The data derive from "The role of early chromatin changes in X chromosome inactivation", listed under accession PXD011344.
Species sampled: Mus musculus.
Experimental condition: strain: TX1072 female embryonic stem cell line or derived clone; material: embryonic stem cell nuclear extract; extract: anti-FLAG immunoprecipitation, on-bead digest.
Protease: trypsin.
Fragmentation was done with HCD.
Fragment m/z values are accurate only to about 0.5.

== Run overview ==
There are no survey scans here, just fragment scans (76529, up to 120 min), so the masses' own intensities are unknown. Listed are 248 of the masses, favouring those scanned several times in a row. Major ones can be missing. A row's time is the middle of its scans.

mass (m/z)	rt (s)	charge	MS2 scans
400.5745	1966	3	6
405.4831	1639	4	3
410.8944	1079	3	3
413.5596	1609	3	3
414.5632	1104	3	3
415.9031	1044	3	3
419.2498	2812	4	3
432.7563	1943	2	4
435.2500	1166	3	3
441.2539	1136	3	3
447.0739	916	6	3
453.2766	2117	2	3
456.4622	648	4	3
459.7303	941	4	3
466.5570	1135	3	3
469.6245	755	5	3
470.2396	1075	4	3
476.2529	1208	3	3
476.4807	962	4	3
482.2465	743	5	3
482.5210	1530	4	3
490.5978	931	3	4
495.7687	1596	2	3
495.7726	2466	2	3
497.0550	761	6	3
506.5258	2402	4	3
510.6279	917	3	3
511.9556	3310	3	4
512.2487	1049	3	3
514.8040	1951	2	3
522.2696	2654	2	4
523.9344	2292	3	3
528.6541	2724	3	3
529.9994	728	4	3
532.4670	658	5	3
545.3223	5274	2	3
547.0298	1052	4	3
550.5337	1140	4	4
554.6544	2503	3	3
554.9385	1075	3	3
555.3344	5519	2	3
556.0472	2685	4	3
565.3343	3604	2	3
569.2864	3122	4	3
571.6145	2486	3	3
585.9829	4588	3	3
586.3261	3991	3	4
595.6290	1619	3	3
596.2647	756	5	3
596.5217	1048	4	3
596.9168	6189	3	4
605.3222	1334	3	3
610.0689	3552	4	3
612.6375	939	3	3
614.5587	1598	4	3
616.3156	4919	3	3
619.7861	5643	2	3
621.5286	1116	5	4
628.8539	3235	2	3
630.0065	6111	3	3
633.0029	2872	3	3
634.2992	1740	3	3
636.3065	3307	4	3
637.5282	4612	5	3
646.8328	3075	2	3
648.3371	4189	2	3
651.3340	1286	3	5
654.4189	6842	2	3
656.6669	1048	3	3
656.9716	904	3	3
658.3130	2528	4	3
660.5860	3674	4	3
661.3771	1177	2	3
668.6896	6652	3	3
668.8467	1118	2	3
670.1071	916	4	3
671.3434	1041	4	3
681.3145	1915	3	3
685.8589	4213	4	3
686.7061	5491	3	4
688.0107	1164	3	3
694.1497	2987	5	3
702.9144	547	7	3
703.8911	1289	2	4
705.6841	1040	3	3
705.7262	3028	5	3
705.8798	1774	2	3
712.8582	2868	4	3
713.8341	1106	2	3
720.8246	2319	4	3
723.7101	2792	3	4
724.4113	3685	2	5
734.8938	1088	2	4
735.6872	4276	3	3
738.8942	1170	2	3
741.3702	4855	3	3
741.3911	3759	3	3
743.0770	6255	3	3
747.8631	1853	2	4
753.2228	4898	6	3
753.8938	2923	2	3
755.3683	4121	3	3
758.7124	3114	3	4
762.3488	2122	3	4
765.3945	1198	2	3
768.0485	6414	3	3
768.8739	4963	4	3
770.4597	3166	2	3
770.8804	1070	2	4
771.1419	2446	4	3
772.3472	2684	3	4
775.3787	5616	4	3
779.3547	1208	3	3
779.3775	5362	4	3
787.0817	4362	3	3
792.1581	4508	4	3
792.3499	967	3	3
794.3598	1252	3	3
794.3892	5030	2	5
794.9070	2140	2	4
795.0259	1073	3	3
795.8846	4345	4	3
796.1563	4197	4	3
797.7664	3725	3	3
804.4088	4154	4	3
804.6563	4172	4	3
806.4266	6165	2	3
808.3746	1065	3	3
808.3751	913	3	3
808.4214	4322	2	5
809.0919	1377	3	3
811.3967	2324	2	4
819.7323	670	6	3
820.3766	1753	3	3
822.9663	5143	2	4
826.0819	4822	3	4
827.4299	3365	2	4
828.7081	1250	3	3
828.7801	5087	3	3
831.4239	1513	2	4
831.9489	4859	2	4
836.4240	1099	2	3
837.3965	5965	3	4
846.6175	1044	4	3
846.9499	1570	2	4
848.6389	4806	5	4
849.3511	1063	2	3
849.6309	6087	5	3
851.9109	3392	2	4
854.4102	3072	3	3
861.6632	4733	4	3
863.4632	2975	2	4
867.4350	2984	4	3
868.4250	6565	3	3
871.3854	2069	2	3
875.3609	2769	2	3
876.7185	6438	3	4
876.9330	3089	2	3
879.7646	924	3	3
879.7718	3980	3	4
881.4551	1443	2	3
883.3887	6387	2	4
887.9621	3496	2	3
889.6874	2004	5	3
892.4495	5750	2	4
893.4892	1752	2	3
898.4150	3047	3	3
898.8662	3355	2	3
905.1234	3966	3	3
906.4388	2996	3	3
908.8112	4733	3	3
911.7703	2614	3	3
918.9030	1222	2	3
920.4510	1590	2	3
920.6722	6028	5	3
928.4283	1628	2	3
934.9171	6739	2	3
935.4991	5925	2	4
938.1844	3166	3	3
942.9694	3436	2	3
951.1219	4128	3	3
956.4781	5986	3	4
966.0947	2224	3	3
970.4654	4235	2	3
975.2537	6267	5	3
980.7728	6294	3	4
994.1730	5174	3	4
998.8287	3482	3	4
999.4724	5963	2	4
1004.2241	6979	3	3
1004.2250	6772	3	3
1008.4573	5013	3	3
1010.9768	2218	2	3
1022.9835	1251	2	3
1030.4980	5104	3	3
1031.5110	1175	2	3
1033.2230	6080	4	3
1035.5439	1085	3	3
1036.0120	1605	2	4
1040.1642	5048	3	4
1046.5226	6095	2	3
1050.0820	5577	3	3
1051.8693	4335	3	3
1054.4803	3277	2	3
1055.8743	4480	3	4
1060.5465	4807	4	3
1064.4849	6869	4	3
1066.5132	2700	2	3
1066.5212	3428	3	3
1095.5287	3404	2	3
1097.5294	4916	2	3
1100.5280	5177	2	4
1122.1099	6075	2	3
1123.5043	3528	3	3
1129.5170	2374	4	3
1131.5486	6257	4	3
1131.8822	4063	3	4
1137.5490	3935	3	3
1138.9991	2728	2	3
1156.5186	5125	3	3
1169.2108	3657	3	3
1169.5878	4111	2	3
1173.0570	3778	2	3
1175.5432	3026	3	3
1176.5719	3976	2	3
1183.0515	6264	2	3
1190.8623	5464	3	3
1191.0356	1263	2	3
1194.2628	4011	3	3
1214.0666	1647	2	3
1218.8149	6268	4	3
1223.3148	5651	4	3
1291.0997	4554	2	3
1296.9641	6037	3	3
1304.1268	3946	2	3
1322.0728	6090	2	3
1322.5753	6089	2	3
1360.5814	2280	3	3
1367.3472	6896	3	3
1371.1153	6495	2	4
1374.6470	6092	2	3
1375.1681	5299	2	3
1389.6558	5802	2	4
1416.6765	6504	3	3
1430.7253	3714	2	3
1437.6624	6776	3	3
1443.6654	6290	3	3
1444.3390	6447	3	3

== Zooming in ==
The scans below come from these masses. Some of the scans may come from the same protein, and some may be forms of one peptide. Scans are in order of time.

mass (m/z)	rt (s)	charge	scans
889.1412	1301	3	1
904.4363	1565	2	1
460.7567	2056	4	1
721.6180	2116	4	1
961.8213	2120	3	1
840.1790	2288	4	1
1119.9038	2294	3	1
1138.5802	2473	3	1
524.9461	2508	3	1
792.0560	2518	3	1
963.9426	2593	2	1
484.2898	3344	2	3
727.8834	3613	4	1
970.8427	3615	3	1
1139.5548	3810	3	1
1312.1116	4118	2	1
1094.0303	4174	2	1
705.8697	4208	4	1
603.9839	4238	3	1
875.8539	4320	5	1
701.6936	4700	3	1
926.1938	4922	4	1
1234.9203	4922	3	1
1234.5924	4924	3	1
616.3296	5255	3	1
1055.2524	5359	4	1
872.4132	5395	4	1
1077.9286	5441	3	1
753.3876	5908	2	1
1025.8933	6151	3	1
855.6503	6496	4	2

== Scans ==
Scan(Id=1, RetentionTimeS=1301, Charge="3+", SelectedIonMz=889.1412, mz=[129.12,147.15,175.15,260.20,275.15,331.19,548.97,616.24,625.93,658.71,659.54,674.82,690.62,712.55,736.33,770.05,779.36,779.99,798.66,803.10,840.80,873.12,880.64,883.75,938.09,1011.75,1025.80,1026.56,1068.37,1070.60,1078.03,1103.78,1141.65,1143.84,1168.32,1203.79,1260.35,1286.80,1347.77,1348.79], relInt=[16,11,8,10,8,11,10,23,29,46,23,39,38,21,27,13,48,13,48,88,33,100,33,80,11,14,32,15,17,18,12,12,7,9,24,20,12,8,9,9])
Marked peaks: 147.15 -> y1 | 260.20 -> y2 | 331.19 -> y3 | 1070.60 -> y10 | 1286.80 -> y12 | 1025.80 -> y19(2+) | 616.24 -> b5 | 548.97 -> b9(2+) | 690.62 -> b12(2+) | 798.66 -> b14(2+) | 938.09 -> b17(2+) | 625.93 -> b17(3+) | 1011.75 -> b18(2+) | 674.82 -> b18(3+) | 1068.37 -> b19(2+) | 712.55 -> b19(3+) | 1103.78 -> b20(2+) | 736.33 -> b20(3+) | 1168.32 -> b21(2+) | 779.36 -> b21(3+) | 1203.79 -> b22(2+) | 803.10 -> b22(3+) | 1260.35 -> b23(2+) | 840.80 -> b23(3+) | 129.12 -> a1 or y1-H2O
Candidate peptides:
* RSEKDVKPRPADTDHAAFIAEALK (confidence 0.90)
Source protein: Mitochondrial fission regulator 1 (Mtfr1, Q99MB2)

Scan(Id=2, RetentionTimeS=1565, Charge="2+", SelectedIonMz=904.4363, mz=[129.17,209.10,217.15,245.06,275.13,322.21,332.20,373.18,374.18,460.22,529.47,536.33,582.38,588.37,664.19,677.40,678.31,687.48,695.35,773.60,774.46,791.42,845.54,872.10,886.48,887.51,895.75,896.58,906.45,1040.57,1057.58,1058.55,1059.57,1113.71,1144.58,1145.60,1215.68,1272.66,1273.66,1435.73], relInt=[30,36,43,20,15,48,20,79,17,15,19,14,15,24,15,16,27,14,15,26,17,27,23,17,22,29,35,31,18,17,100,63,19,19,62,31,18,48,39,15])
Marked peaks: 275.13 -> y2 | 332.20 -> y3 | 460.22 -> y4 | 588.37 -> y5 | 687.48 -> y6 | 845.54 -> y8 | 1057.58 -> y10 | 529.47 -> y10(2+) | 1144.58 -> y11 | 1215.68 -> y12 | 1272.66 -> y13 | 1435.73 -> y14 | 245.06 -> b2 | 373.18 -> b3 | 536.33 -> b4 | 664.19 -> b6 | 129.17 -> y1-H2O | 1040.57 -> y10-NH3 | 773.60 -> y15-H2O(2+) | 217.15 -> a2 | 895.75 -> p-H2O(2+) | 374.18 -> b3 M+1 | 1058.55 -> y10 M+1 | 1145.60 -> y11 M+1 | 1273.66 -> y13 M+1
Candidate peptides:
* MIQYGASPDGTVQQGQK (confidence 0.99)
Source protein: Nhs protein (Nhs, B7ZWM3)

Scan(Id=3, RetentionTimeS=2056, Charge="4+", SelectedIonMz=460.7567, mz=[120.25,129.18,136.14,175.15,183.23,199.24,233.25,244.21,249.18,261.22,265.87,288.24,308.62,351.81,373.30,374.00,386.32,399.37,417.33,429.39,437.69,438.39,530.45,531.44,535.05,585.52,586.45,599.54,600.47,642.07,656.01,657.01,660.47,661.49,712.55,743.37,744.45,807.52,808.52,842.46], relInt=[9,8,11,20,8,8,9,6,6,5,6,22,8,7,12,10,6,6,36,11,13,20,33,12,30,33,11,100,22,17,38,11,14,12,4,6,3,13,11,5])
Marked peaks: 175.15 -> y1 | 288.24 -> y2 | 417.33 -> y3 | 530.45 -> y4 | 265.87 -> y4(2+) | 244.21 -> b2 | 535.05 -> b11(2+) | 599.54 -> b12(2+) | 656.01 -> b13(2+) | 437.69 -> b13(3+) | 712.55 -> b14(2+) | 399.37 -> y3-H2O | 386.32 -> a4 | 531.44 -> y4 M+1
Candidate peptides:
* SRGLSPGRAGEELIELR (confidence 0.90)
Source protein: MISP family member 3 (Misp3, A0A087WQ89)

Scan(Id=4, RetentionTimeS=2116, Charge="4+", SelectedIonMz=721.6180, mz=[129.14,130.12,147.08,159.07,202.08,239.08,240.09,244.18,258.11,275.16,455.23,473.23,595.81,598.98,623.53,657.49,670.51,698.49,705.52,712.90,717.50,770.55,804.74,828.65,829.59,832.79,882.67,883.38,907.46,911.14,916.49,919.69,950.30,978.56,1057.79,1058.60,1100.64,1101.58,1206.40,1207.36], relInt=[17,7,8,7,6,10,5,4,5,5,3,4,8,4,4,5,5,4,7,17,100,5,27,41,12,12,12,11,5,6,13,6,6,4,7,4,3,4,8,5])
Marked peaks: 147.08 -> y1 | 275.16 -> y2 | 717.50 -> y6 | 623.53 -> y11(2+) | 828.65 -> y15(2+) | 950.30 -> y17(2+) | 1057.79 -> y19(2+) | 1206.40 -> y22(2+) | 882.67 -> y24(3+) | 916.49 -> y25(3+) | 239.08 -> b2 | 473.23 -> b4 | 657.49 -> b6 | 770.55 -> b7 | 1100.64 -> b10 | 832.79 -> b23(3+) | 129.14 -> y1-H2O | 455.23 -> b4-H2O | 804.74 -> y22(3+) or y7
Candidate peptides:
* HTSFPSLSQDKPSPERTLASEEALQK (confidence 0.99)
Source protein: Mitochondrial fission regulator 1 (Mtfr1, Q99MB2)

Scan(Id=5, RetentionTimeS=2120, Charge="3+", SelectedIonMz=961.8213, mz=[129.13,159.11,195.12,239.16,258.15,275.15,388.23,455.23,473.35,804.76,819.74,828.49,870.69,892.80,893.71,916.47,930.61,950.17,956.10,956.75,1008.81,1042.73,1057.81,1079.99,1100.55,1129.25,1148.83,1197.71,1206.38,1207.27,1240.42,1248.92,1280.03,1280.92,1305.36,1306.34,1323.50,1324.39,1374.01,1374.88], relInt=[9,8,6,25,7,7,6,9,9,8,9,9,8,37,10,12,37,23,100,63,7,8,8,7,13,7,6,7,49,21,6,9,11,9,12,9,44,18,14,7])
Same neutral mass as scan 4, at another charge and at about the same time. Recurring here: that scan's b4, b10, y2, y15(2+), y17(2+), y19(2+), y22(2+) and y25(3+).
Marked peaks: 275.15 -> y2 | 388.23 -> y3 | 195.12 -> y3(2+) | 828.49 -> y15(2+) | 892.80 -> y16(2+) | 950.17 -> y17(2+) | 1057.81 -> y19(2+) | 1206.38 -> y22(2+) | 1280.03 -> y23(2+) | 1323.50 -> y24(2+) | 1374.01 -> y25(2+) | 916.47 -> y25(3+) | 239.16 -> b2 | 473.35 -> b4 | 1100.55 -> b10 | 1248.92 -> b23(2+) | 1305.36 -> b24(2+) | 870.69 -> b24(3+) | 129.13 -> y1-H2O | 258.15 -> y2-NH3 | 455.23 -> b4-H2O | 804.76 -> y22(3+) or y7 | 819.74 -> y15-H2O(2+) or b15(2+) | 956.10 -> p-H2O(3+)
Candidate peptides:
* HTSFPSLSQDKPSPERTLASEEALQK (confidence 0.99)
Source protein: Mitochondrial fission regulator 1 (Mtfr1, Q99MB2)

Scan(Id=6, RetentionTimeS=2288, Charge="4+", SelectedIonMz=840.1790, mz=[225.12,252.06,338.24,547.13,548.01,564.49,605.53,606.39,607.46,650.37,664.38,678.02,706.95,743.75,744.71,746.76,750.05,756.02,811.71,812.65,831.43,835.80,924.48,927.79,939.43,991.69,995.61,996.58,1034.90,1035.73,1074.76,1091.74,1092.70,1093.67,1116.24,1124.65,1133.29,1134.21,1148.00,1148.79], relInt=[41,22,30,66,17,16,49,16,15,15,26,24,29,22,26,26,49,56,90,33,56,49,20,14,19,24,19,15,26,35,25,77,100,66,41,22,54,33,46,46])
Marked peaks: 664.38 -> y6 | 811.71 -> y7 | 924.48 -> y8 | 995.61 -> y9 | 1092.70 -> y10 | 547.13 -> y10(2+) | 252.06 -> b2 | 605.53 -> b11(2+) | 650.37 -> b18(3+) | 1133.29 -> b21(2+) | 756.02 -> b21(3+) | 939.43 -> b17(2+) or y26-H2O(3+) | 1074.76 -> y20(2+) or y10-H2O | 835.80 -> p-H2O(4+) | 812.65 -> y7 M+1 | 996.58 -> y9 M+1 | 1093.67 -> y10 M+1
Candidate peptides:
* HNSQGETERGIPKPESEATSEPALFGPHILK at M+1 (confidence 0.75)
* HNSQ[Deamidated]GETERGIPKPESEATSEPALFGPHILK (confidence 0.05)
* HN[Deamidated]SQGETERGIPKPESEATSEPALFGPHILK (confidence 0.05)
A deamidated peptide is hard to tell from a heavier isotope of the unmodified one.
Source protein: Mitochondrial fission regulator 1 (Mtfr1, Q99MB2)

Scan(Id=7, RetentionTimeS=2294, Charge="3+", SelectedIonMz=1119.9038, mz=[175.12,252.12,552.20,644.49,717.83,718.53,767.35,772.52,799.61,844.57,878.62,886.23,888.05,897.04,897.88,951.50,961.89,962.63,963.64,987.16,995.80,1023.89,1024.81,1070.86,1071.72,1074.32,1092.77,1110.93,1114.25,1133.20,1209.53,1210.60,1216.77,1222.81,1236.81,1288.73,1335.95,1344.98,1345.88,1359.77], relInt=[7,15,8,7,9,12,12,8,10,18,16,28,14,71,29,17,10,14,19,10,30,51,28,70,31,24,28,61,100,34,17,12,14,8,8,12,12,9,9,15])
Marked peaks: 1092.77 -> y10 | 961.89 -> y18(2+) | 252.12 -> b2 | 1209.53 -> b11 | 717.83 -> b13(2+) | 1133.20 -> b21(2+) | 1070.86 -> b30(3+) | 1288.73 -> b12-H2O | 995.80 -> y9 or b28(3+) | 1074.32 -> y30(3+) or y20(2+) | 1210.60 -> b11 M+1
Candidate peptides:
* HNSQGETERGIPKPESEATSEPALFGPHILK at M+1 (confidence 0.60)
Source protein: Mitochondrial fission regulator 1 (Mtfr1, Q99MB2), if the peptide is right

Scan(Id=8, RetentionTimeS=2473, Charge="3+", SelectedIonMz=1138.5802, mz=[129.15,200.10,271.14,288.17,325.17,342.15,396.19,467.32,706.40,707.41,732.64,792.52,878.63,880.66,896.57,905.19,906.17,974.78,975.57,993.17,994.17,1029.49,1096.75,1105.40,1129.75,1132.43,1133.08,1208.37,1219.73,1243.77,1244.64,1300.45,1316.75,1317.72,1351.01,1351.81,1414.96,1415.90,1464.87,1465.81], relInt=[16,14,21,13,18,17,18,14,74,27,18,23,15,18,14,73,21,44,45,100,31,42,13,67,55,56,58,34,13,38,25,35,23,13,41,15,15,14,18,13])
Marked peaks: 1219.73 -> y11 | 1316.75 -> y12 | 880.66 -> y16(2+) | 1208.37 -> y23(2+) | 1243.77 -> y24(2+) | 1300.45 -> y25(2+) | 1351.01 -> y26(2+) | 1414.96 -> y27(2+) | 200.10 -> b2 | 271.14 -> b3 | 342.15 -> b4 | 129.15 -> y1-H2O | 325.17 -> b4-NH3 | 396.19 -> b5-NH3 | 467.32 -> b6-NH3 or y8(2+) | 1317.72 -> y12 M+1
Candidate peptides:
* QAAAAATQTIAASQNAAISNKNPSAQQQLVQSCK at M+1 (confidence 0.80)
Source protein: Talin-2 (Tln2, Q71LX4), if the peptide is right

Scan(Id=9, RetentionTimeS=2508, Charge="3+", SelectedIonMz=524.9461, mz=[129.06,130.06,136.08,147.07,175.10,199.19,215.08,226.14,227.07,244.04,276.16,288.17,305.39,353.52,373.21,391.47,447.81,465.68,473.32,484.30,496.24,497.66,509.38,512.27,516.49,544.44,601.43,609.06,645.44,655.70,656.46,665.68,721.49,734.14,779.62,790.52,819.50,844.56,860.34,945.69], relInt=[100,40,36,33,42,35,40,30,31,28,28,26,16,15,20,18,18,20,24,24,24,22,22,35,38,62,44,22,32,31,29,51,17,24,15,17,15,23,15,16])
Marked peaks: 175.10 -> y1 | 288.17 -> y2 | 645.44 -> y5 | 844.56 -> y7 | 473.32 -> y8(2+) | 544.44 -> y10(2+) | 665.68 -> y12(2+) | 244.04 -> b2 | 373.21 -> b3 | 227.07 -> b2-NH3
Candidate peptides:
* DQEIAATAKDLEIR (confidence 0.99)
Source protein: TBC1 domain family member 31 (Tbc1d31, Q6NXY1)

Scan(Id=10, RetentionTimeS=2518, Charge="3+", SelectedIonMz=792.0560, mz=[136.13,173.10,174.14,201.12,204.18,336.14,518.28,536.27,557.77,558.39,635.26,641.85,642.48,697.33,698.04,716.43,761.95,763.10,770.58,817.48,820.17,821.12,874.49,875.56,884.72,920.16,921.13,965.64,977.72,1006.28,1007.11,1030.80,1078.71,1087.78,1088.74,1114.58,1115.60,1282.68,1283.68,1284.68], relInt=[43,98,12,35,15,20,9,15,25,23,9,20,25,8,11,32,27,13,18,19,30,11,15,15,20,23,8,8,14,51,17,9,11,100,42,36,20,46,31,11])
Marked peaks: 204.18 -> y2 | 716.43 -> y7 | 817.48 -> y8 | 557.77 -> y11(2+) | 1282.68 -> y13 | 641.85 -> y13(2+) | 820.17 -> y16(2+) | 884.72 -> y17(2+) | 920.16 -> y18(2+) | 977.72 -> y19(2+) | 1006.28 -> y20(2+) | 1087.78 -> y21(2+) | 201.12 -> b2 | 536.27 -> b5 | 697.33 -> y14-H2O(2+) | 1078.71 -> y21-H2O(2+) | 518.28 -> b5-H2O | 173.10 -> a2 | 336.14 -> a3 | 770.58 -> y15(2+) or b15-H2O(2+) | 1114.58 -> y11 or b22(2+) | 136.13 -> imm Y | 1283.68 -> y13 M+1
Candidate peptides:
* SIYGDAEVQEPAPSLTPSRGDGK (confidence 0.99)
Source protein: MISP family member 3 (Misp3, A0A087WQ89)

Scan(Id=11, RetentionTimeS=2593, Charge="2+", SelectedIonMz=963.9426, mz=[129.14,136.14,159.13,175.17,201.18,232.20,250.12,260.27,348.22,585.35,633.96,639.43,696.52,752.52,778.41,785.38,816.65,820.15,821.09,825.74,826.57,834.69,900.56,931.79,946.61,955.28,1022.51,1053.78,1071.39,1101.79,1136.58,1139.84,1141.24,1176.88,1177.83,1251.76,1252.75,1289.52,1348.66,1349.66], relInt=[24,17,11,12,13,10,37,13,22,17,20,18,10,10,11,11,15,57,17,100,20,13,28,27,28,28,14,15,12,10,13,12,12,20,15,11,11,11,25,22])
Marked peaks: 260.27 -> y2 | 1022.51 -> y8 | 1136.58 -> y9 | 825.74 -> y13(2+) | 129.14 -> y1-H2O | 816.65 -> y13-H2O(2+) | 250.12 -> a2 | 955.28 -> p-H2O(2+) | 136.14 -> imm Y | 159.13 -> imm W
Candidate peptides:
* NYPTEWNHMEHDLLK (confidence 0.90)
Source protein: TBC1 domain family member 31 (Tbc1d31, Q6NXY1)

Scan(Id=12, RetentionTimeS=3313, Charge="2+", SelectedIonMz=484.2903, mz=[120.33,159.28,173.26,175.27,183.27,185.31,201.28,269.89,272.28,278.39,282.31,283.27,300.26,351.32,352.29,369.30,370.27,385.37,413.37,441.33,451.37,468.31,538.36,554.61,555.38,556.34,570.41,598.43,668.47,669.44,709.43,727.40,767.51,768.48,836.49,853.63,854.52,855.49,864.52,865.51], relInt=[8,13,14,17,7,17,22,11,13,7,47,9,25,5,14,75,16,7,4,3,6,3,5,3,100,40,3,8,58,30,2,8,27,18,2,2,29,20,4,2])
Marked peaks: 175.27 -> y1 | 369.30 -> y3 | 555.38 -> y4 | 278.39 -> y4(2+) | 668.47 -> y5 | 767.51 -> y6 | 854.52 -> y7 | 201.28 -> b2 | 300.26 -> b3 | 413.37 -> b4 | 351.32 -> y3-H2O | 352.29 -> y3-NH3 | 538.36 -> y4-NH3 | 836.49 -> y7-H2O | 183.27 -> b2-H2O | 282.31 -> b3-H2O | 173.26 -> a2 | 385.37 -> a4 | 272.28 -> y2 or a3 | 159.28 -> imm W | 370.27 -> y3 M+1 | 556.34 -> y4 M+1 | 669.44 -> y5 M+1 | 855.49 -> y7 M+1
Candidate peptides:
* LSVIWPPR (confidence 0.99)
Source protein: MISP family member 3 (Misp3, A0A087WQ89)

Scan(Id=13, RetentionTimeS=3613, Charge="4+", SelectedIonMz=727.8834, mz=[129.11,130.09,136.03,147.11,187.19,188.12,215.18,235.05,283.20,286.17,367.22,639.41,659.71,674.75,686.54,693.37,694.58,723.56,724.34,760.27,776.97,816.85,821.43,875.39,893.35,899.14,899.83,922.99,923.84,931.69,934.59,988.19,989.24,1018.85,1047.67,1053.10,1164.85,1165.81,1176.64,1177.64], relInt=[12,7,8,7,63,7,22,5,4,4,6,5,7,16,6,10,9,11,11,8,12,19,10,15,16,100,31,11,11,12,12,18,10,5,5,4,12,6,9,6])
Marked peaks: 147.11 -> y1 | 693.37 -> y6 | 821.43 -> y7 | 1047.67 -> y9 | 1176.64 -> y10 | 1164.85 -> y20(2+) | 776.97 -> y20(3+) | 875.39 -> y23(3+) | 899.14 -> y24(3+) | 215.18 -> b2 | 286.17 -> b3 | 639.41 -> b12(2+) | 931.69 -> b17(2+) | 129.11 -> y1-H2O | 187.19 -> a2 | 934.59 -> b9 or y8 | 988.19 -> y17(2+) or b18(2+) | 723.56 -> p-H2O(4+) | 1177.64 -> y10 M+1
Candidate peptides:
* TLATGHPKKPDMPNMLEILKDMNSVK (confidence 0.90)
Source protein: Mitochondrial fission regulator 1 (Mtfr1, Q99MB2)

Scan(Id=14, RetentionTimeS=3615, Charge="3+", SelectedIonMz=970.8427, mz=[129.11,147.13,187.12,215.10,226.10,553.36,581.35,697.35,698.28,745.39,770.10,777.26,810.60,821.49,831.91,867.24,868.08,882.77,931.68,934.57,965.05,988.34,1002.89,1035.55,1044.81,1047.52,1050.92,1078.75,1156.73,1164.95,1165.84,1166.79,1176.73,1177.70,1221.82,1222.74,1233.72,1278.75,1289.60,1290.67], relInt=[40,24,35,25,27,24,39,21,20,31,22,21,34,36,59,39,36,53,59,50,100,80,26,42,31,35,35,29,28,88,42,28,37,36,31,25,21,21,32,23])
Marked peaks: 147.13 -> y1 | 821.49 -> y7 | 1047.52 -> y9 | 1176.73 -> y10 | 882.77 -> y15(2+) | 1164.95 -> y20(2+) | 777.26 -> y20(3+) | 1233.72 -> y21(2+) | 215.10 -> b2 | 581.35 -> b6 | 745.39 -> b14(2+) | 867.24 -> b16(2+) | 697.35 -> b19(3+) | 129.11 -> y1-H2O | 187.12 -> a2 | 553.36 -> a6 | 934.57 -> y8 or b9 | 988.34 -> y17(2+) or b18(2+) | 1289.60 -> b23(2+) or y11
Candidate peptides:
* TLATGHPKKPDMPN[Deamidated]MLEILKDMNSVK at M+1 (confidence 0.55)
* TLATGHPKKPDMPNMLEILKDMNSVK at M+2 (confidence 0.35)
A deamidated peptide is hard to tell from a heavier isotope of the unmodified one.
Source protein: Mitochondrial fission regulator 1 (Mtfr1, Q99MB2)

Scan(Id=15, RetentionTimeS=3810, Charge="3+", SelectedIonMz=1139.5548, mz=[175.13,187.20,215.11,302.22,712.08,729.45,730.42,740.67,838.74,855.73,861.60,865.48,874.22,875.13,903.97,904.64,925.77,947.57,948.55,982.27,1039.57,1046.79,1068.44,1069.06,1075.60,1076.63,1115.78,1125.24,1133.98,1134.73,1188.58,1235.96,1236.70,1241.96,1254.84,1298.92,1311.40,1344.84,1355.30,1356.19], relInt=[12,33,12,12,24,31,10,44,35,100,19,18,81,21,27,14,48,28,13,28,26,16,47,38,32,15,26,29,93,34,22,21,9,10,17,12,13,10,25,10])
Marked peaks: 175.13 -> y1 | 729.45 -> y6 | 947.57 -> y8 | 1075.60 -> y9 | 1188.58 -> y10 | 712.08 -> y12(2+) | 740.67 -> y13(2+) | 838.74 -> y15(2+) | 874.22 -> y16(2+) | 1241.96 -> y22(2+) | 1298.92 -> y23(2+) | 1355.30 -> y24(2+) | 903.97 -> y24(3+) | 1039.57 -> y28(3+) | 1068.44 -> y29(3+) | 215.11 -> b2 | 302.22 -> b3 | 1046.79 -> b20(2+) | 1235.96 -> b23(2+) | 1344.84 -> b25(2+) | 187.20 -> a2 | 1133.98 -> p-H2O(3+) | 730.42 -> y6 M+1 | 948.55 -> y8 M+1 | 1076.63 -> y9 M+1
Candidate peptides:
* TLSFGSDLNYATREDAPVGPHLQSMPSEQIR (confidence 0.99)
Source protein: Eukaryotic translation initiation factor 3 subunit A (Eif3a, P23116)

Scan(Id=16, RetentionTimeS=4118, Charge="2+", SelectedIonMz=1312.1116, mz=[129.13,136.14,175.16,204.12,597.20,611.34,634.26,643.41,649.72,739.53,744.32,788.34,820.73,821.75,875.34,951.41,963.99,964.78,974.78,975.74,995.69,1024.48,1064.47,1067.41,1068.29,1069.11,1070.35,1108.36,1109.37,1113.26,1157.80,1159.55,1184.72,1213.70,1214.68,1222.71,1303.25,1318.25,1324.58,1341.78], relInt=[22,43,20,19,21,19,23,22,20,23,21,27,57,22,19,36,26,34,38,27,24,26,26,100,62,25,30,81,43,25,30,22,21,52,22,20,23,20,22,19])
Marked peaks: 204.12 -> y2 | 597.20 -> y5 | 744.32 -> y6 | 875.34 -> y7 | 1213.70 -> y10 | 1341.78 -> y11 | 995.69 -> y17(2+) | 1159.55 -> y20(2+) | 634.26 -> b6 | 129.13 -> y1-H2O | 1324.58 -> y11-NH3 | 1303.25 -> p-H2O(2+) | 136.14 -> imm Y | 1214.68 -> y10 M+1
Candidate peptides:
* FTGTNIAPDEHVQPQLMFDYDGK (confidence 0.90)
Source protein: Pre-mRNA-splicing factor SLU7 (Slu7, Q8BHJ9)

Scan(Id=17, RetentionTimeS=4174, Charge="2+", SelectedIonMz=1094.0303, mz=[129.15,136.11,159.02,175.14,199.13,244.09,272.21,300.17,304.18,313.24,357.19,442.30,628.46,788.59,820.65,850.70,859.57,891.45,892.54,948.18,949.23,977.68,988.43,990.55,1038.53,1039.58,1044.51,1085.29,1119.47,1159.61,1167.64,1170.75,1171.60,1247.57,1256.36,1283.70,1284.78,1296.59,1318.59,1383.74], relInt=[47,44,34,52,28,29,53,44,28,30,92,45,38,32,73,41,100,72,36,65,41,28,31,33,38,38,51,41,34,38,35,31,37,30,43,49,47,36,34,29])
Marked peaks: 175.14 -> y1 | 304.18 -> y2 | 990.55 -> y8 | 1119.47 -> y9 | 1247.57 -> y10 | 1318.59 -> y11 | 859.57 -> y15(2+) | 300.17 -> b2 | 357.19 -> b3 | 272.21 -> a2 | 1085.29 -> p-H2O(2+)
Candidate peptides:
* WIGLPTNSAQECQNLEVER (confidence 0.99)
Source protein: Transcription factor Dp-1 (Tfdp1, Q08639)

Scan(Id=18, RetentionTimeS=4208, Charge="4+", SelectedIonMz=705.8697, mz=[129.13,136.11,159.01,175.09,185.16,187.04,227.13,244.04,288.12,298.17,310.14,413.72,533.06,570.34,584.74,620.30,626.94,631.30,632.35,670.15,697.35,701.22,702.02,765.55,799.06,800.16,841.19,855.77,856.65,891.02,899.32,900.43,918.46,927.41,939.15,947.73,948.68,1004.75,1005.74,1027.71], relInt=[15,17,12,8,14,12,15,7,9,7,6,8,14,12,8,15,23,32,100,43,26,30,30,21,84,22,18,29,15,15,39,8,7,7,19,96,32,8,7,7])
Marked peaks: 175.09 -> y1 | 584.74 -> y11(2+) | 799.06 -> y16(2+) | 533.06 -> y16(3+) | 855.77 -> y17(2+) | 899.32 -> y18(2+) | 947.73 -> y19(2+) | 670.15 -> y20(3+) | 765.55 -> y23(3+) | 841.19 -> y25(3+) | 187.04 -> b2 | 244.04 -> b3 | 927.41 -> b10 | 159.01 -> a2 | 632.35 -> y19(3+) or b14-H2O(2+) | 701.22 -> p-H2O(4+)
Candidate peptides:
* ADGGPETGELPSIGEATAALALAGRRPSR (confidence 0.90)
Source protein: Pleckstrin homology-like domain family B member 1 (Phldb1, Q6PDH0)

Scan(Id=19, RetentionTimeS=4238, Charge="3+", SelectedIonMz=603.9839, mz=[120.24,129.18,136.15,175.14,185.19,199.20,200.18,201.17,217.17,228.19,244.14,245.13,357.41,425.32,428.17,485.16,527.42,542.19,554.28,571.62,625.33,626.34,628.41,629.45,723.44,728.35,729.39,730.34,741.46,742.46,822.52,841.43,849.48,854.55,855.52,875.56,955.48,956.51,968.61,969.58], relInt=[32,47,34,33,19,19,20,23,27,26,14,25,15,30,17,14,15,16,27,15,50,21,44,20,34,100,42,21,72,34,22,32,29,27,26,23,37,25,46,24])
Marked peaks: 175.14 -> y1 | 425.32 -> y3 | 554.28 -> y4 | 625.33 -> y5 | 728.35 -> y6 | 841.43 -> y7 | 955.48 -> y8 | 527.42 -> b4 | 741.46 -> b6 | 854.55 -> b7 | 428.17 -> b7(2+) | 968.61 -> b8 | 485.16 -> b8(2+) | 244.14 -> y2-H2O | 245.13 -> y2-NH3 | 723.44 -> b6-H2O | 628.41 -> b5 or b11(2+) | 136.15 -> imm Y | 626.34 -> y5 M+1 | 729.39 -> y6 M+1 | 742.46 -> b6 M+1 | 956.51 -> y8 M+1 | 969.58 -> b8 M+1
Candidate peptides:
* QRLETILNLCAEYSR at M+1 (confidence 0.99)
Source protein: Pleckstrin homology-like domain family B member 1 (Phldb1, Q6PDH0)

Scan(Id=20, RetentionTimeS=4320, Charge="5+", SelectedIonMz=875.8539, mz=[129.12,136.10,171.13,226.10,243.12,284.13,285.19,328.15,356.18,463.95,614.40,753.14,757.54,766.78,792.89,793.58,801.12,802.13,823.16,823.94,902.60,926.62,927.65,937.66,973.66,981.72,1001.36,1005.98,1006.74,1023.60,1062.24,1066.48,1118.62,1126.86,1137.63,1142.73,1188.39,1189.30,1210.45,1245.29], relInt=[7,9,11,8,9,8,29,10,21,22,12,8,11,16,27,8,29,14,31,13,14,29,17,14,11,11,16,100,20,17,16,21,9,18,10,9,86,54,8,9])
Marked peaks: 614.40 -> y5 | 926.62 -> y8 | 463.95 -> y8(2+) | 801.12 -> y13(2+) | 937.66 -> y16(2+) | 1188.39 -> y20(2+) | 171.13 -> b2 | 285.19 -> b3 | 356.18 -> b4 | 129.12 -> y1-H2O | 243.12 -> y2-NH3 | 1023.60 -> y9-H2O | 1137.63 -> y10-NH3 | 136.10 -> imm Y | 927.65 -> y8 M+1
Candidate peptides:
* LGNAPAEVDEEGKDINPHIPQYISSVPWYIDPSKRPTLK at M+1 (confidence 0.45)
* LGNAPAEVDEEGKDINPHIPQ[Deamidated]YISSVPWYIDPSKRPTLK (confidence 0.10)
Source protein: Pre-mRNA-splicing factor SLU7 (Slu7, Q8BHJ9), if the peptide is right

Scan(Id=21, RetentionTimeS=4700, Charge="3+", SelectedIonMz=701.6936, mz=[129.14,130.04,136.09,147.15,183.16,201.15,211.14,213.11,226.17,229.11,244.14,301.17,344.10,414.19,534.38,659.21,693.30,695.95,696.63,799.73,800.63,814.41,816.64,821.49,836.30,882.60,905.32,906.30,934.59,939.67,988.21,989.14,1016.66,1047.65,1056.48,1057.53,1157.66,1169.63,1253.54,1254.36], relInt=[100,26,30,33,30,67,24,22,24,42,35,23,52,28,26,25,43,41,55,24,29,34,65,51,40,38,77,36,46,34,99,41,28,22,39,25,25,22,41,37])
Relative to scan 13, the neutral mass is about 805.45 Da lighter. The peaks in common include that scan's y1, y6, y7 and y9.
Marked peaks: 147.15 -> y1 | 693.30 -> y6 | 821.49 -> y7 | 934.59 -> y8 | 1047.65 -> y9 | 816.64 -> y14(2+) | 939.67 -> y16(2+) | 988.21 -> y17(2+) | 659.21 -> y17(3+) | 226.17 -> b2 | 814.41 -> b7 | 1056.48 -> b9 | 1169.63 -> b10 | 129.14 -> y1-H2O | 695.95 -> p-H2O(3+) | 1057.53 -> b9 M+1
Candidate peptides:
* KPDMPNMLEILKDMNSVK (confidence 0.99)
Source protein: Mitochondrial fission regulator 1 (Mtfr1, Q99MB2)

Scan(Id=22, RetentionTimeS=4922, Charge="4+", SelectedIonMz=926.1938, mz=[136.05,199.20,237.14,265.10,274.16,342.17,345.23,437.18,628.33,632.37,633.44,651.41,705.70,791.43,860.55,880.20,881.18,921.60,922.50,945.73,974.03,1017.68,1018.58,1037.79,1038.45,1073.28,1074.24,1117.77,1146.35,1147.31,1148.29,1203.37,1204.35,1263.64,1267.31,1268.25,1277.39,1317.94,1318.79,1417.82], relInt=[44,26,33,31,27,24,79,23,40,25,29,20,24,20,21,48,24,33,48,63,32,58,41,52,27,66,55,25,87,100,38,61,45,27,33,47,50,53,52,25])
Marked peaks: 345.23 -> y3 | 880.20 -> y16(2+) | 1037.79 -> y18(2+) | 1073.28 -> y19(2+) | 1203.37 -> y21(2+) | 1267.31 -> y22(2+) | 1317.94 -> y23(2+) | 265.10 -> b2 | 437.18 -> b4 | 651.41 -> b6 | 1147.31 -> b20(2+) | 1263.64 -> y12-H2O | 633.44 -> b6-H2O | 237.14 -> a2 | 705.70 -> y13(2+) or b13(2+) | 136.05 -> imm Y
Candidate peptides:
* YTGDTISMAQTQLFAWEAYDKGSEVHLQADPTK (confidence 0.90)
Source protein: Pre-mRNA-splicing factor SLU7 (Slu7, Q8BHJ9)

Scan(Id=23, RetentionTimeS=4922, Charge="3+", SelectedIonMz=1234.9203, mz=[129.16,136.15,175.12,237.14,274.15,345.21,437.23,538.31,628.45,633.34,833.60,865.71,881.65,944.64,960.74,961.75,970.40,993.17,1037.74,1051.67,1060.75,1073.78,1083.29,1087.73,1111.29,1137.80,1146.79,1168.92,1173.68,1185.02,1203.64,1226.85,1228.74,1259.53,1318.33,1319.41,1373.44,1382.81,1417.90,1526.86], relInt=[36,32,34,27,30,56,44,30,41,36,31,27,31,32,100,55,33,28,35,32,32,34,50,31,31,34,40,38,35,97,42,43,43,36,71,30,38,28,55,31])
Marked peaks: 345.21 -> y3 | 1073.78 -> y19(2+) | 1203.64 -> y21(2+) | 1318.33 -> y23(2+) | 1417.90 -> y25(2+) | 1526.86 -> y27(2+) | 437.23 -> b4 | 538.31 -> b5 | 129.16 -> y1-H2O | 237.14 -> a2 | 136.15 -> imm Y
Candidate peptides:
* YTGDTISMAQTQLFAWEAYDKGSEVHLQ[Deamidated]ADPTK (confidence 0.30)
* YTGDTISMAQTQLFAWEAYDKGSEVHLQADPTK at M+1 (confidence 0.30)
* YTGDTISMAQTQ[Deamidated]LFAWEAYDKGSEVHLQADPTK (confidence 0.05)
Source protein: Pre-mRNA-splicing factor SLU7 (Slu7, Q8BHJ9), if the peptide is right

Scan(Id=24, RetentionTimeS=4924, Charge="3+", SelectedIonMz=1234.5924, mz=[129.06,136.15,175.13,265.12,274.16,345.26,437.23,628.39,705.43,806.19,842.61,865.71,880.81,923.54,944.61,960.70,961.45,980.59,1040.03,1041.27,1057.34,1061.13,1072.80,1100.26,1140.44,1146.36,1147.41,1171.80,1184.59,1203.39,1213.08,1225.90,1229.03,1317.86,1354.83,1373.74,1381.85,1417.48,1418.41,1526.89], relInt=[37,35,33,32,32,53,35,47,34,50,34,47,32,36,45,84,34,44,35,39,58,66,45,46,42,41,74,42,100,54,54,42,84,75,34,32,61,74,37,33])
Same neutral mass as scan 22, in a different charge state and at about the same time. Recurring here: scan 22's b2, b4, b20(2+), y3, y19(2+), y21(2+) and y23(2+).
Marked peaks: 345.26 -> y3 | 705.43 -> y13(2+) | 944.61 -> y17(2+) | 1072.80 -> y19(2+) | 1203.39 -> y21(2+) | 1317.86 -> y23(2+) | 1381.85 -> y24(2+) | 1417.48 -> y25(2+) | 265.12 -> b2 | 437.23 -> b4 | 1147.41 -> b20(2+) | 129.06 -> y1-H2O | 136.15 -> imm Y
Candidate peptides:
* YTGDTISMAQTQLFAWEAYDKGSEVHLQADPTK (confidence 0.90)
Source protein: Pre-mRNA-splicing factor SLU7 (Slu7, Q8BHJ9)

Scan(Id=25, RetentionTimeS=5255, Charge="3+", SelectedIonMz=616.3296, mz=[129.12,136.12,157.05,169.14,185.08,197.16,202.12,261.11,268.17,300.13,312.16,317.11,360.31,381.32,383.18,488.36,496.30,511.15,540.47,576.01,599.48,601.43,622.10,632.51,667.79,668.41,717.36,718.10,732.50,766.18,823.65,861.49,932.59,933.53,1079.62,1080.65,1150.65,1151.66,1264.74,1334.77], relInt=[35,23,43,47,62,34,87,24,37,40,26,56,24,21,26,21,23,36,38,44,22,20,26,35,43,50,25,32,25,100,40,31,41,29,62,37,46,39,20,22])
Marked peaks: 261.11 -> y2 | 360.31 -> y3 | 488.36 -> y4 | 601.43 -> y5 | 732.50 -> y6 | 861.49 -> y7 | 932.59 -> y8 | 1079.62 -> y9 | 540.47 -> y9(2+) | 1150.65 -> y10 | 576.01 -> y10(2+) | 632.51 -> y11(2+) | 1334.77 -> y12 | 667.79 -> y12(2+) | 717.36 -> y13(2+) | 766.18 -> y14(2+) | 511.15 -> y14(3+) | 823.65 -> y15(2+) | 202.12 -> b2 | 317.11 -> b3 | 129.12 -> y1-H2O | 185.08 -> b2-NH3 | 300.13 -> b3-NH3 | 496.30 -> b5-NH3 | 933.53 -> y8 M+1 | 1080.65 -> y9 M+1 | 1151.66 -> y10 M+1
Candidate peptides:
* SNDPVALAFAEMLKVNK (confidence 0.99)
Source protein: Tropomodulin-2 (Tmod2, Q9JKK7)

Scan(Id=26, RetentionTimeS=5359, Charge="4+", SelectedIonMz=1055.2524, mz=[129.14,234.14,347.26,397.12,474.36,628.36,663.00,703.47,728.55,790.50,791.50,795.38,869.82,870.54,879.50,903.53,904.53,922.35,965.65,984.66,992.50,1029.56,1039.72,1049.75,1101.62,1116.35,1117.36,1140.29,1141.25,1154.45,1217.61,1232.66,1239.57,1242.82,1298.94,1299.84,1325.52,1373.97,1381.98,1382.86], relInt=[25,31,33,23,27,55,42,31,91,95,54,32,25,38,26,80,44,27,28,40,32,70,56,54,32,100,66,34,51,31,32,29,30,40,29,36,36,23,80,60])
Marked peaks: 234.14 -> y2 | 347.26 -> y3 | 703.47 -> y6 | 790.50 -> y7 | 903.53 -> y8 | 1232.66 -> y11 | 1381.98 -> y24(2+) | 397.12 -> b4 | 795.38 -> b8 | 728.55 -> b15(2+) | 984.66 -> b20(2+) | 1242.82 -> b24(2+) | 1298.94 -> b25(2+) | 129.14 -> y1-H2O | 965.65 -> b10-H2O | 791.50 -> y7 M+1 | 904.53 -> y8 M+1
Candidate peptides:
* SHGDPETATSASSNLPDSNVMKEQIQMESELISENILSK at M+1 (confidence 0.80)
Source protein: Nhs protein (Nhs, B7ZWM3), if the peptide is right

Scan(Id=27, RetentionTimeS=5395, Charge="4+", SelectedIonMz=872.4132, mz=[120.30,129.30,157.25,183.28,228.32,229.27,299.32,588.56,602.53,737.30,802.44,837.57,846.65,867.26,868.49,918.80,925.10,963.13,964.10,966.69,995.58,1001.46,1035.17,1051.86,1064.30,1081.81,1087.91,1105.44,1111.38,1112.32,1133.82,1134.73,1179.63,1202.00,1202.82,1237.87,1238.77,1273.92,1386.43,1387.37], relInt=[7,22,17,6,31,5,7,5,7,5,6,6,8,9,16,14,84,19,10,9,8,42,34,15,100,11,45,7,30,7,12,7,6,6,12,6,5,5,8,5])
Marked peaks: 588.56 -> y5 | 918.80 -> y17(2+) | 1133.82 -> y21(2+) | 1202.00 -> y22(2+) | 1237.87 -> y23(2+) | 1386.43 -> y26(2+) | 963.13 -> y27(3+) | 157.25 -> b2 | 228.32 -> b3 | 299.32 -> b4 | 995.58 -> b11-H2O | 129.30 -> a2 or y1-H2O
Candidate peptides:
* GVAASTNDPEAAHAMLDSARDVMEGSAMLIQEAK (confidence 0.90)
Source protein: Talin-2 (Tln2, Q71LX4)

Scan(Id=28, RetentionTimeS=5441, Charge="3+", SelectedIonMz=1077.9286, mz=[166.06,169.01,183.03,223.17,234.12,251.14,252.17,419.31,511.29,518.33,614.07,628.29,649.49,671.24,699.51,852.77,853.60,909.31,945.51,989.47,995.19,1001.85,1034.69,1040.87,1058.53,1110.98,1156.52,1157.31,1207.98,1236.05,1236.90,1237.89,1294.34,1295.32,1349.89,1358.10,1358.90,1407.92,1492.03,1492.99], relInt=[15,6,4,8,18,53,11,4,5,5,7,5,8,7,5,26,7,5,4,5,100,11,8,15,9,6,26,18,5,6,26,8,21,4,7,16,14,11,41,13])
Marked peaks: 166.06 -> y2(2+) | 614.07 -> y10(2+) | 852.77 -> y15(2+) | 1001.85 -> y18(2+) | 1058.53 -> y19(2+) | 1156.52 -> y21(2+) | 1207.98 -> y22(2+) | 1236.05 -> y23(2+) | 1358.10 -> y25(2+) | 251.14 -> b2 | 419.31 -> b4 | 518.33 -> b5 | 234.12 -> b2-NH3 | 628.29 -> b6-H2O | 223.17 -> a2
Candidate peptides:
* LHPAVQDGCPVLGQLPPLVAPSLLEQEVRR (confidence 0.90)
Source protein: MISP family member 3 (Misp3, A0A087WQ89)

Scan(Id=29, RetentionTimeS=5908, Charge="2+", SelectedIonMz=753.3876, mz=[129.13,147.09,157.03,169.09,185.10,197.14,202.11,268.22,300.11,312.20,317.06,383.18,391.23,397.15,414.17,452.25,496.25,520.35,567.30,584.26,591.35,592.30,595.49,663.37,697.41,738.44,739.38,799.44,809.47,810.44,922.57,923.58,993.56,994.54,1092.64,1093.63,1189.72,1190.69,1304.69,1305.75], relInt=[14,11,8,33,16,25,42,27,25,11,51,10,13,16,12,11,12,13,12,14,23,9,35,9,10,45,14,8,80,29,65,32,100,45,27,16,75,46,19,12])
Compared with scan 25, the neutral mass is about 341.21 Da lighter. Recurring here: scan 25's b2 and b3. Moved by the same mass: scan 25's y4 to 147.09 (y1 here), y6 to 391.23 (y3 here), y7 to 520.35 (y4 here), y8 to 591.35 (y5 here), y9 to 738.44 (y6 here).
Marked peaks: 147.09 -> y1 | 391.23 -> y3 | 520.35 -> y4 | 591.35 -> y5 | 738.44 -> y6 | 809.47 -> y7 | 922.57 -> y8 | 993.56 -> y9 | 1092.64 -> y10 | 1189.72 -> y11 | 595.49 -> y11(2+) | 1304.69 -> y12 | 202.11 -> b2 | 317.06 -> b3 | 414.17 -> b4 | 584.26 -> b6 | 697.41 -> b7 | 129.13 -> y1-H2O | 185.10 -> b2-NH3 | 300.11 -> b3-NH3 | 397.15 -> b4-NH3 | 496.25 -> b5-NH3 | 567.30 -> b6-NH3 | 592.30 -> y5 M+1 | 739.38 -> y6 M+1 | 810.44 -> y7 M+1 | 923.58 -> y8 M+1 | 994.54 -> y9 M+1 | 1093.63 -> y10 M+1 | 1190.69 -> y11 M+1 | 1305.75 -> y12 M+1
Candidate peptides:
* SNDPVALAFAEMLK (confidence 0.99)
Source protein: Tropomodulin-2 (Tmod2, Q9JKK7)

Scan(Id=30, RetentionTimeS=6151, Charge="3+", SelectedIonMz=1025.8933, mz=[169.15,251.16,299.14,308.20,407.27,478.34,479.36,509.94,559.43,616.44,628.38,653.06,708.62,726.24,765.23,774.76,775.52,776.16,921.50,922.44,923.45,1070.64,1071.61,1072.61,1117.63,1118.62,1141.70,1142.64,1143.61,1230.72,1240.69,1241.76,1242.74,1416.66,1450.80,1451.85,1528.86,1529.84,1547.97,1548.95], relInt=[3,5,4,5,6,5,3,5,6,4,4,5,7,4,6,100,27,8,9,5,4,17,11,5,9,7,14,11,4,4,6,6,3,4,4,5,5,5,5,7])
Marked peaks: 1070.64 -> y9 | 1141.70 -> y10 | 1240.69 -> y11 | 1450.80 -> y13 | 1547.97 -> y14 | 774.76 -> y14(2+) | 251.16 -> b2 | 921.50 -> b9 | 509.94 -> b10(2+) | 1117.63 -> b11 | 559.43 -> b11(2+) | 1230.72 -> b12 | 708.62 -> b14(2+) | 1528.86 -> b15 | 765.23 -> b15(2+) | 628.38 -> b6-H2O | 922.44 -> b9 M+1 | 1071.61 -> y9 M+1 | 1118.62 -> b11 M+1 | 1142.64 -> y10 M+1 | 1529.84 -> b15 M+1
Candidate peptides:
* LHPAVQDGCPVLGQLPPLVAPSLLEQEVR (confidence 0.90)
Source protein: MISP family member 3 (Misp3, A0A087WQ89)

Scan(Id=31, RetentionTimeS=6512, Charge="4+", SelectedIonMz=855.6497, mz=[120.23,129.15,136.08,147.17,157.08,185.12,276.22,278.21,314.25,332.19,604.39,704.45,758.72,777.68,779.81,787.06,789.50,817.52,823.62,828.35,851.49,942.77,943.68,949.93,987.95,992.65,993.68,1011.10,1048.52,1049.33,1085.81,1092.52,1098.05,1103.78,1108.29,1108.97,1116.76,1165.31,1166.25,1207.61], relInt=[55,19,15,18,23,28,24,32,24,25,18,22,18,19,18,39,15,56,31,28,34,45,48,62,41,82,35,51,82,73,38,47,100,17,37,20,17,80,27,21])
Marked peaks: nothing assigned
Candidate peptides: no peptide assigned

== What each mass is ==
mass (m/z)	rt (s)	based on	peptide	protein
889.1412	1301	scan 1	RSEKDVKPRPADTDHAAFIAEALK	Mtfr1
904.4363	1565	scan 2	MIQYGASPDGTVQQGQK	Nhs
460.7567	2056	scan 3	SRGLSPGRAGEELIELR	Misp3
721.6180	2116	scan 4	HTSFPSLSQDKPSPERTLASEEALQK	Mtfr1
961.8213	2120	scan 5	HTSFPSLSQDKPSPERTLASEEALQK	Mtfr1
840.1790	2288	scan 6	HNSQGETERGIPKPESEATSEPALFGPHILK at M+1 (uncertain)	Mtfr1
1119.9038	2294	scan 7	HNSQGETERGIPKPESEATSEPALFGPHILK at M+1 (uncertain)	Mtfr1, if the peptide is right
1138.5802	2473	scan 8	QAAAAATQTIAASQNAAISNKNPSAQQQLVQSCK at M+1 (uncertain)	Tln2, if the peptide is right
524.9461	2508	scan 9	DQEIAATAKDLEIR	Tbc1d31
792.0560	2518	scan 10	SIYGDAEVQEPAPSLTPSRGDGK	Misp3
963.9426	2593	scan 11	NYPTEWNHMEHDLLK	Tbc1d31
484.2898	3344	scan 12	LSVIWPPR	Misp3
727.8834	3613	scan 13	TLATGHPKKPDMPNMLEILKDMNSVK	Mtfr1
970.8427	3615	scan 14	TLATGHPKKPDMPN[Deamidated]MLEILKDMNSVK at M+1 (uncertain)	Mtfr1
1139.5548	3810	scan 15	TLSFGSDLNYATREDAPVGPHLQSMPSEQIR	Eif3a
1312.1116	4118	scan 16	FTGTNIAPDEHVQPQLMFDYDGK	Slu7
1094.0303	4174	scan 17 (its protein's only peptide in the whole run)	WIGLPTNSAQECQNLEVER	Tfdp1 (rests on one peptide)
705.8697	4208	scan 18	ADGGPETGELPSIGEATAALALAGRRPSR	Phldb1
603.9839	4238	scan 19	QRLETILNLCAEYSR at M+1	Phldb1
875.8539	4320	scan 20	LGNAPAEVDEEGKDINPHIPQYISSVPWYIDPSKRPTLK at M+1 (only a guess)	Slu7, if the peptide is right
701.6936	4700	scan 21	KPDMPNMLEILKDMNSVK	Mtfr1
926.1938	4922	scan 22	YTGDTISMAQTQLFAWEAYDKGSEVHLQADPTK	Slu7
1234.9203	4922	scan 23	YTGDTISMAQTQLFAWEAYDKGSEVHLQ[Deamidated]ADPTK (only a guess)	Slu7, if the peptide is right
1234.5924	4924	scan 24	YTGDTISMAQTQLFAWEAYDKGSEVHLQADPTK	Slu7
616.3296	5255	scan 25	SNDPVALAFAEMLKVNK	Tmod2
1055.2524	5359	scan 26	SHGDPETATSASSNLPDSNVMKEQIQMESELISENILSK at M+1 (uncertain)	Nhs, if the peptide is right
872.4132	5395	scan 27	GVAASTNDPEAAHAMLDSARDVMEGSAMLIQEAK	Tln2
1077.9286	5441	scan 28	LHPAVQDGCPVLGQLPPLVAPSLLEQEVRR	Misp3
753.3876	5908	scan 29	SNDPVALAFAEMLK	Tmod2
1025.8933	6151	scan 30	LHPAVQDGCPVLGQLPPLVAPSLLEQEVR	Misp3
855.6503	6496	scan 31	no label	-

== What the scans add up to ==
- Scans 1, 4, 5, 6, 13, 14 and 21: 5 peptides of Mitochondrial fission regulator 1 (Mtfr1, Q99MB2). These scans cover residues 117-142, 222-247, 253-276 and 283-313 of its 328 residues. Scan 7 may belong here too.
- Scans 3, 10, 12, 28 and 30: 5 peptides of MISP family member 3 (Misp3, A0A087WQ89). These scans cover residues 22-38, 123-152 and 166-196 of its 206 residues.
- Scans 9 and 11: 2 peptides of TBC1 domain family member 31 (Tbc1d31, Q6NXY1). These scans cover residues 807-820 and 957-971 of its 996 residues.
- Scans 16, 22 and 24: 2 peptides of Pre-mRNA-splicing factor SLU7 (Slu7, Q8BHJ9). These scans cover residues 144-166 and 317-349 of its 585 residues. Scans 20 and 23 may belong here too.
- Scans 18 and 19: 2 peptides of Pleckstrin homology-like domain family B member 1 (Phldb1, Q6PDH0). These scans cover residues 614-657 of its 1371 residues.
- Scans 25 and 29: 2 peptides of Tropomodulin-2 (Tmod2, Q9JKK7). These scans cover residues 238-254 of its 351 residues.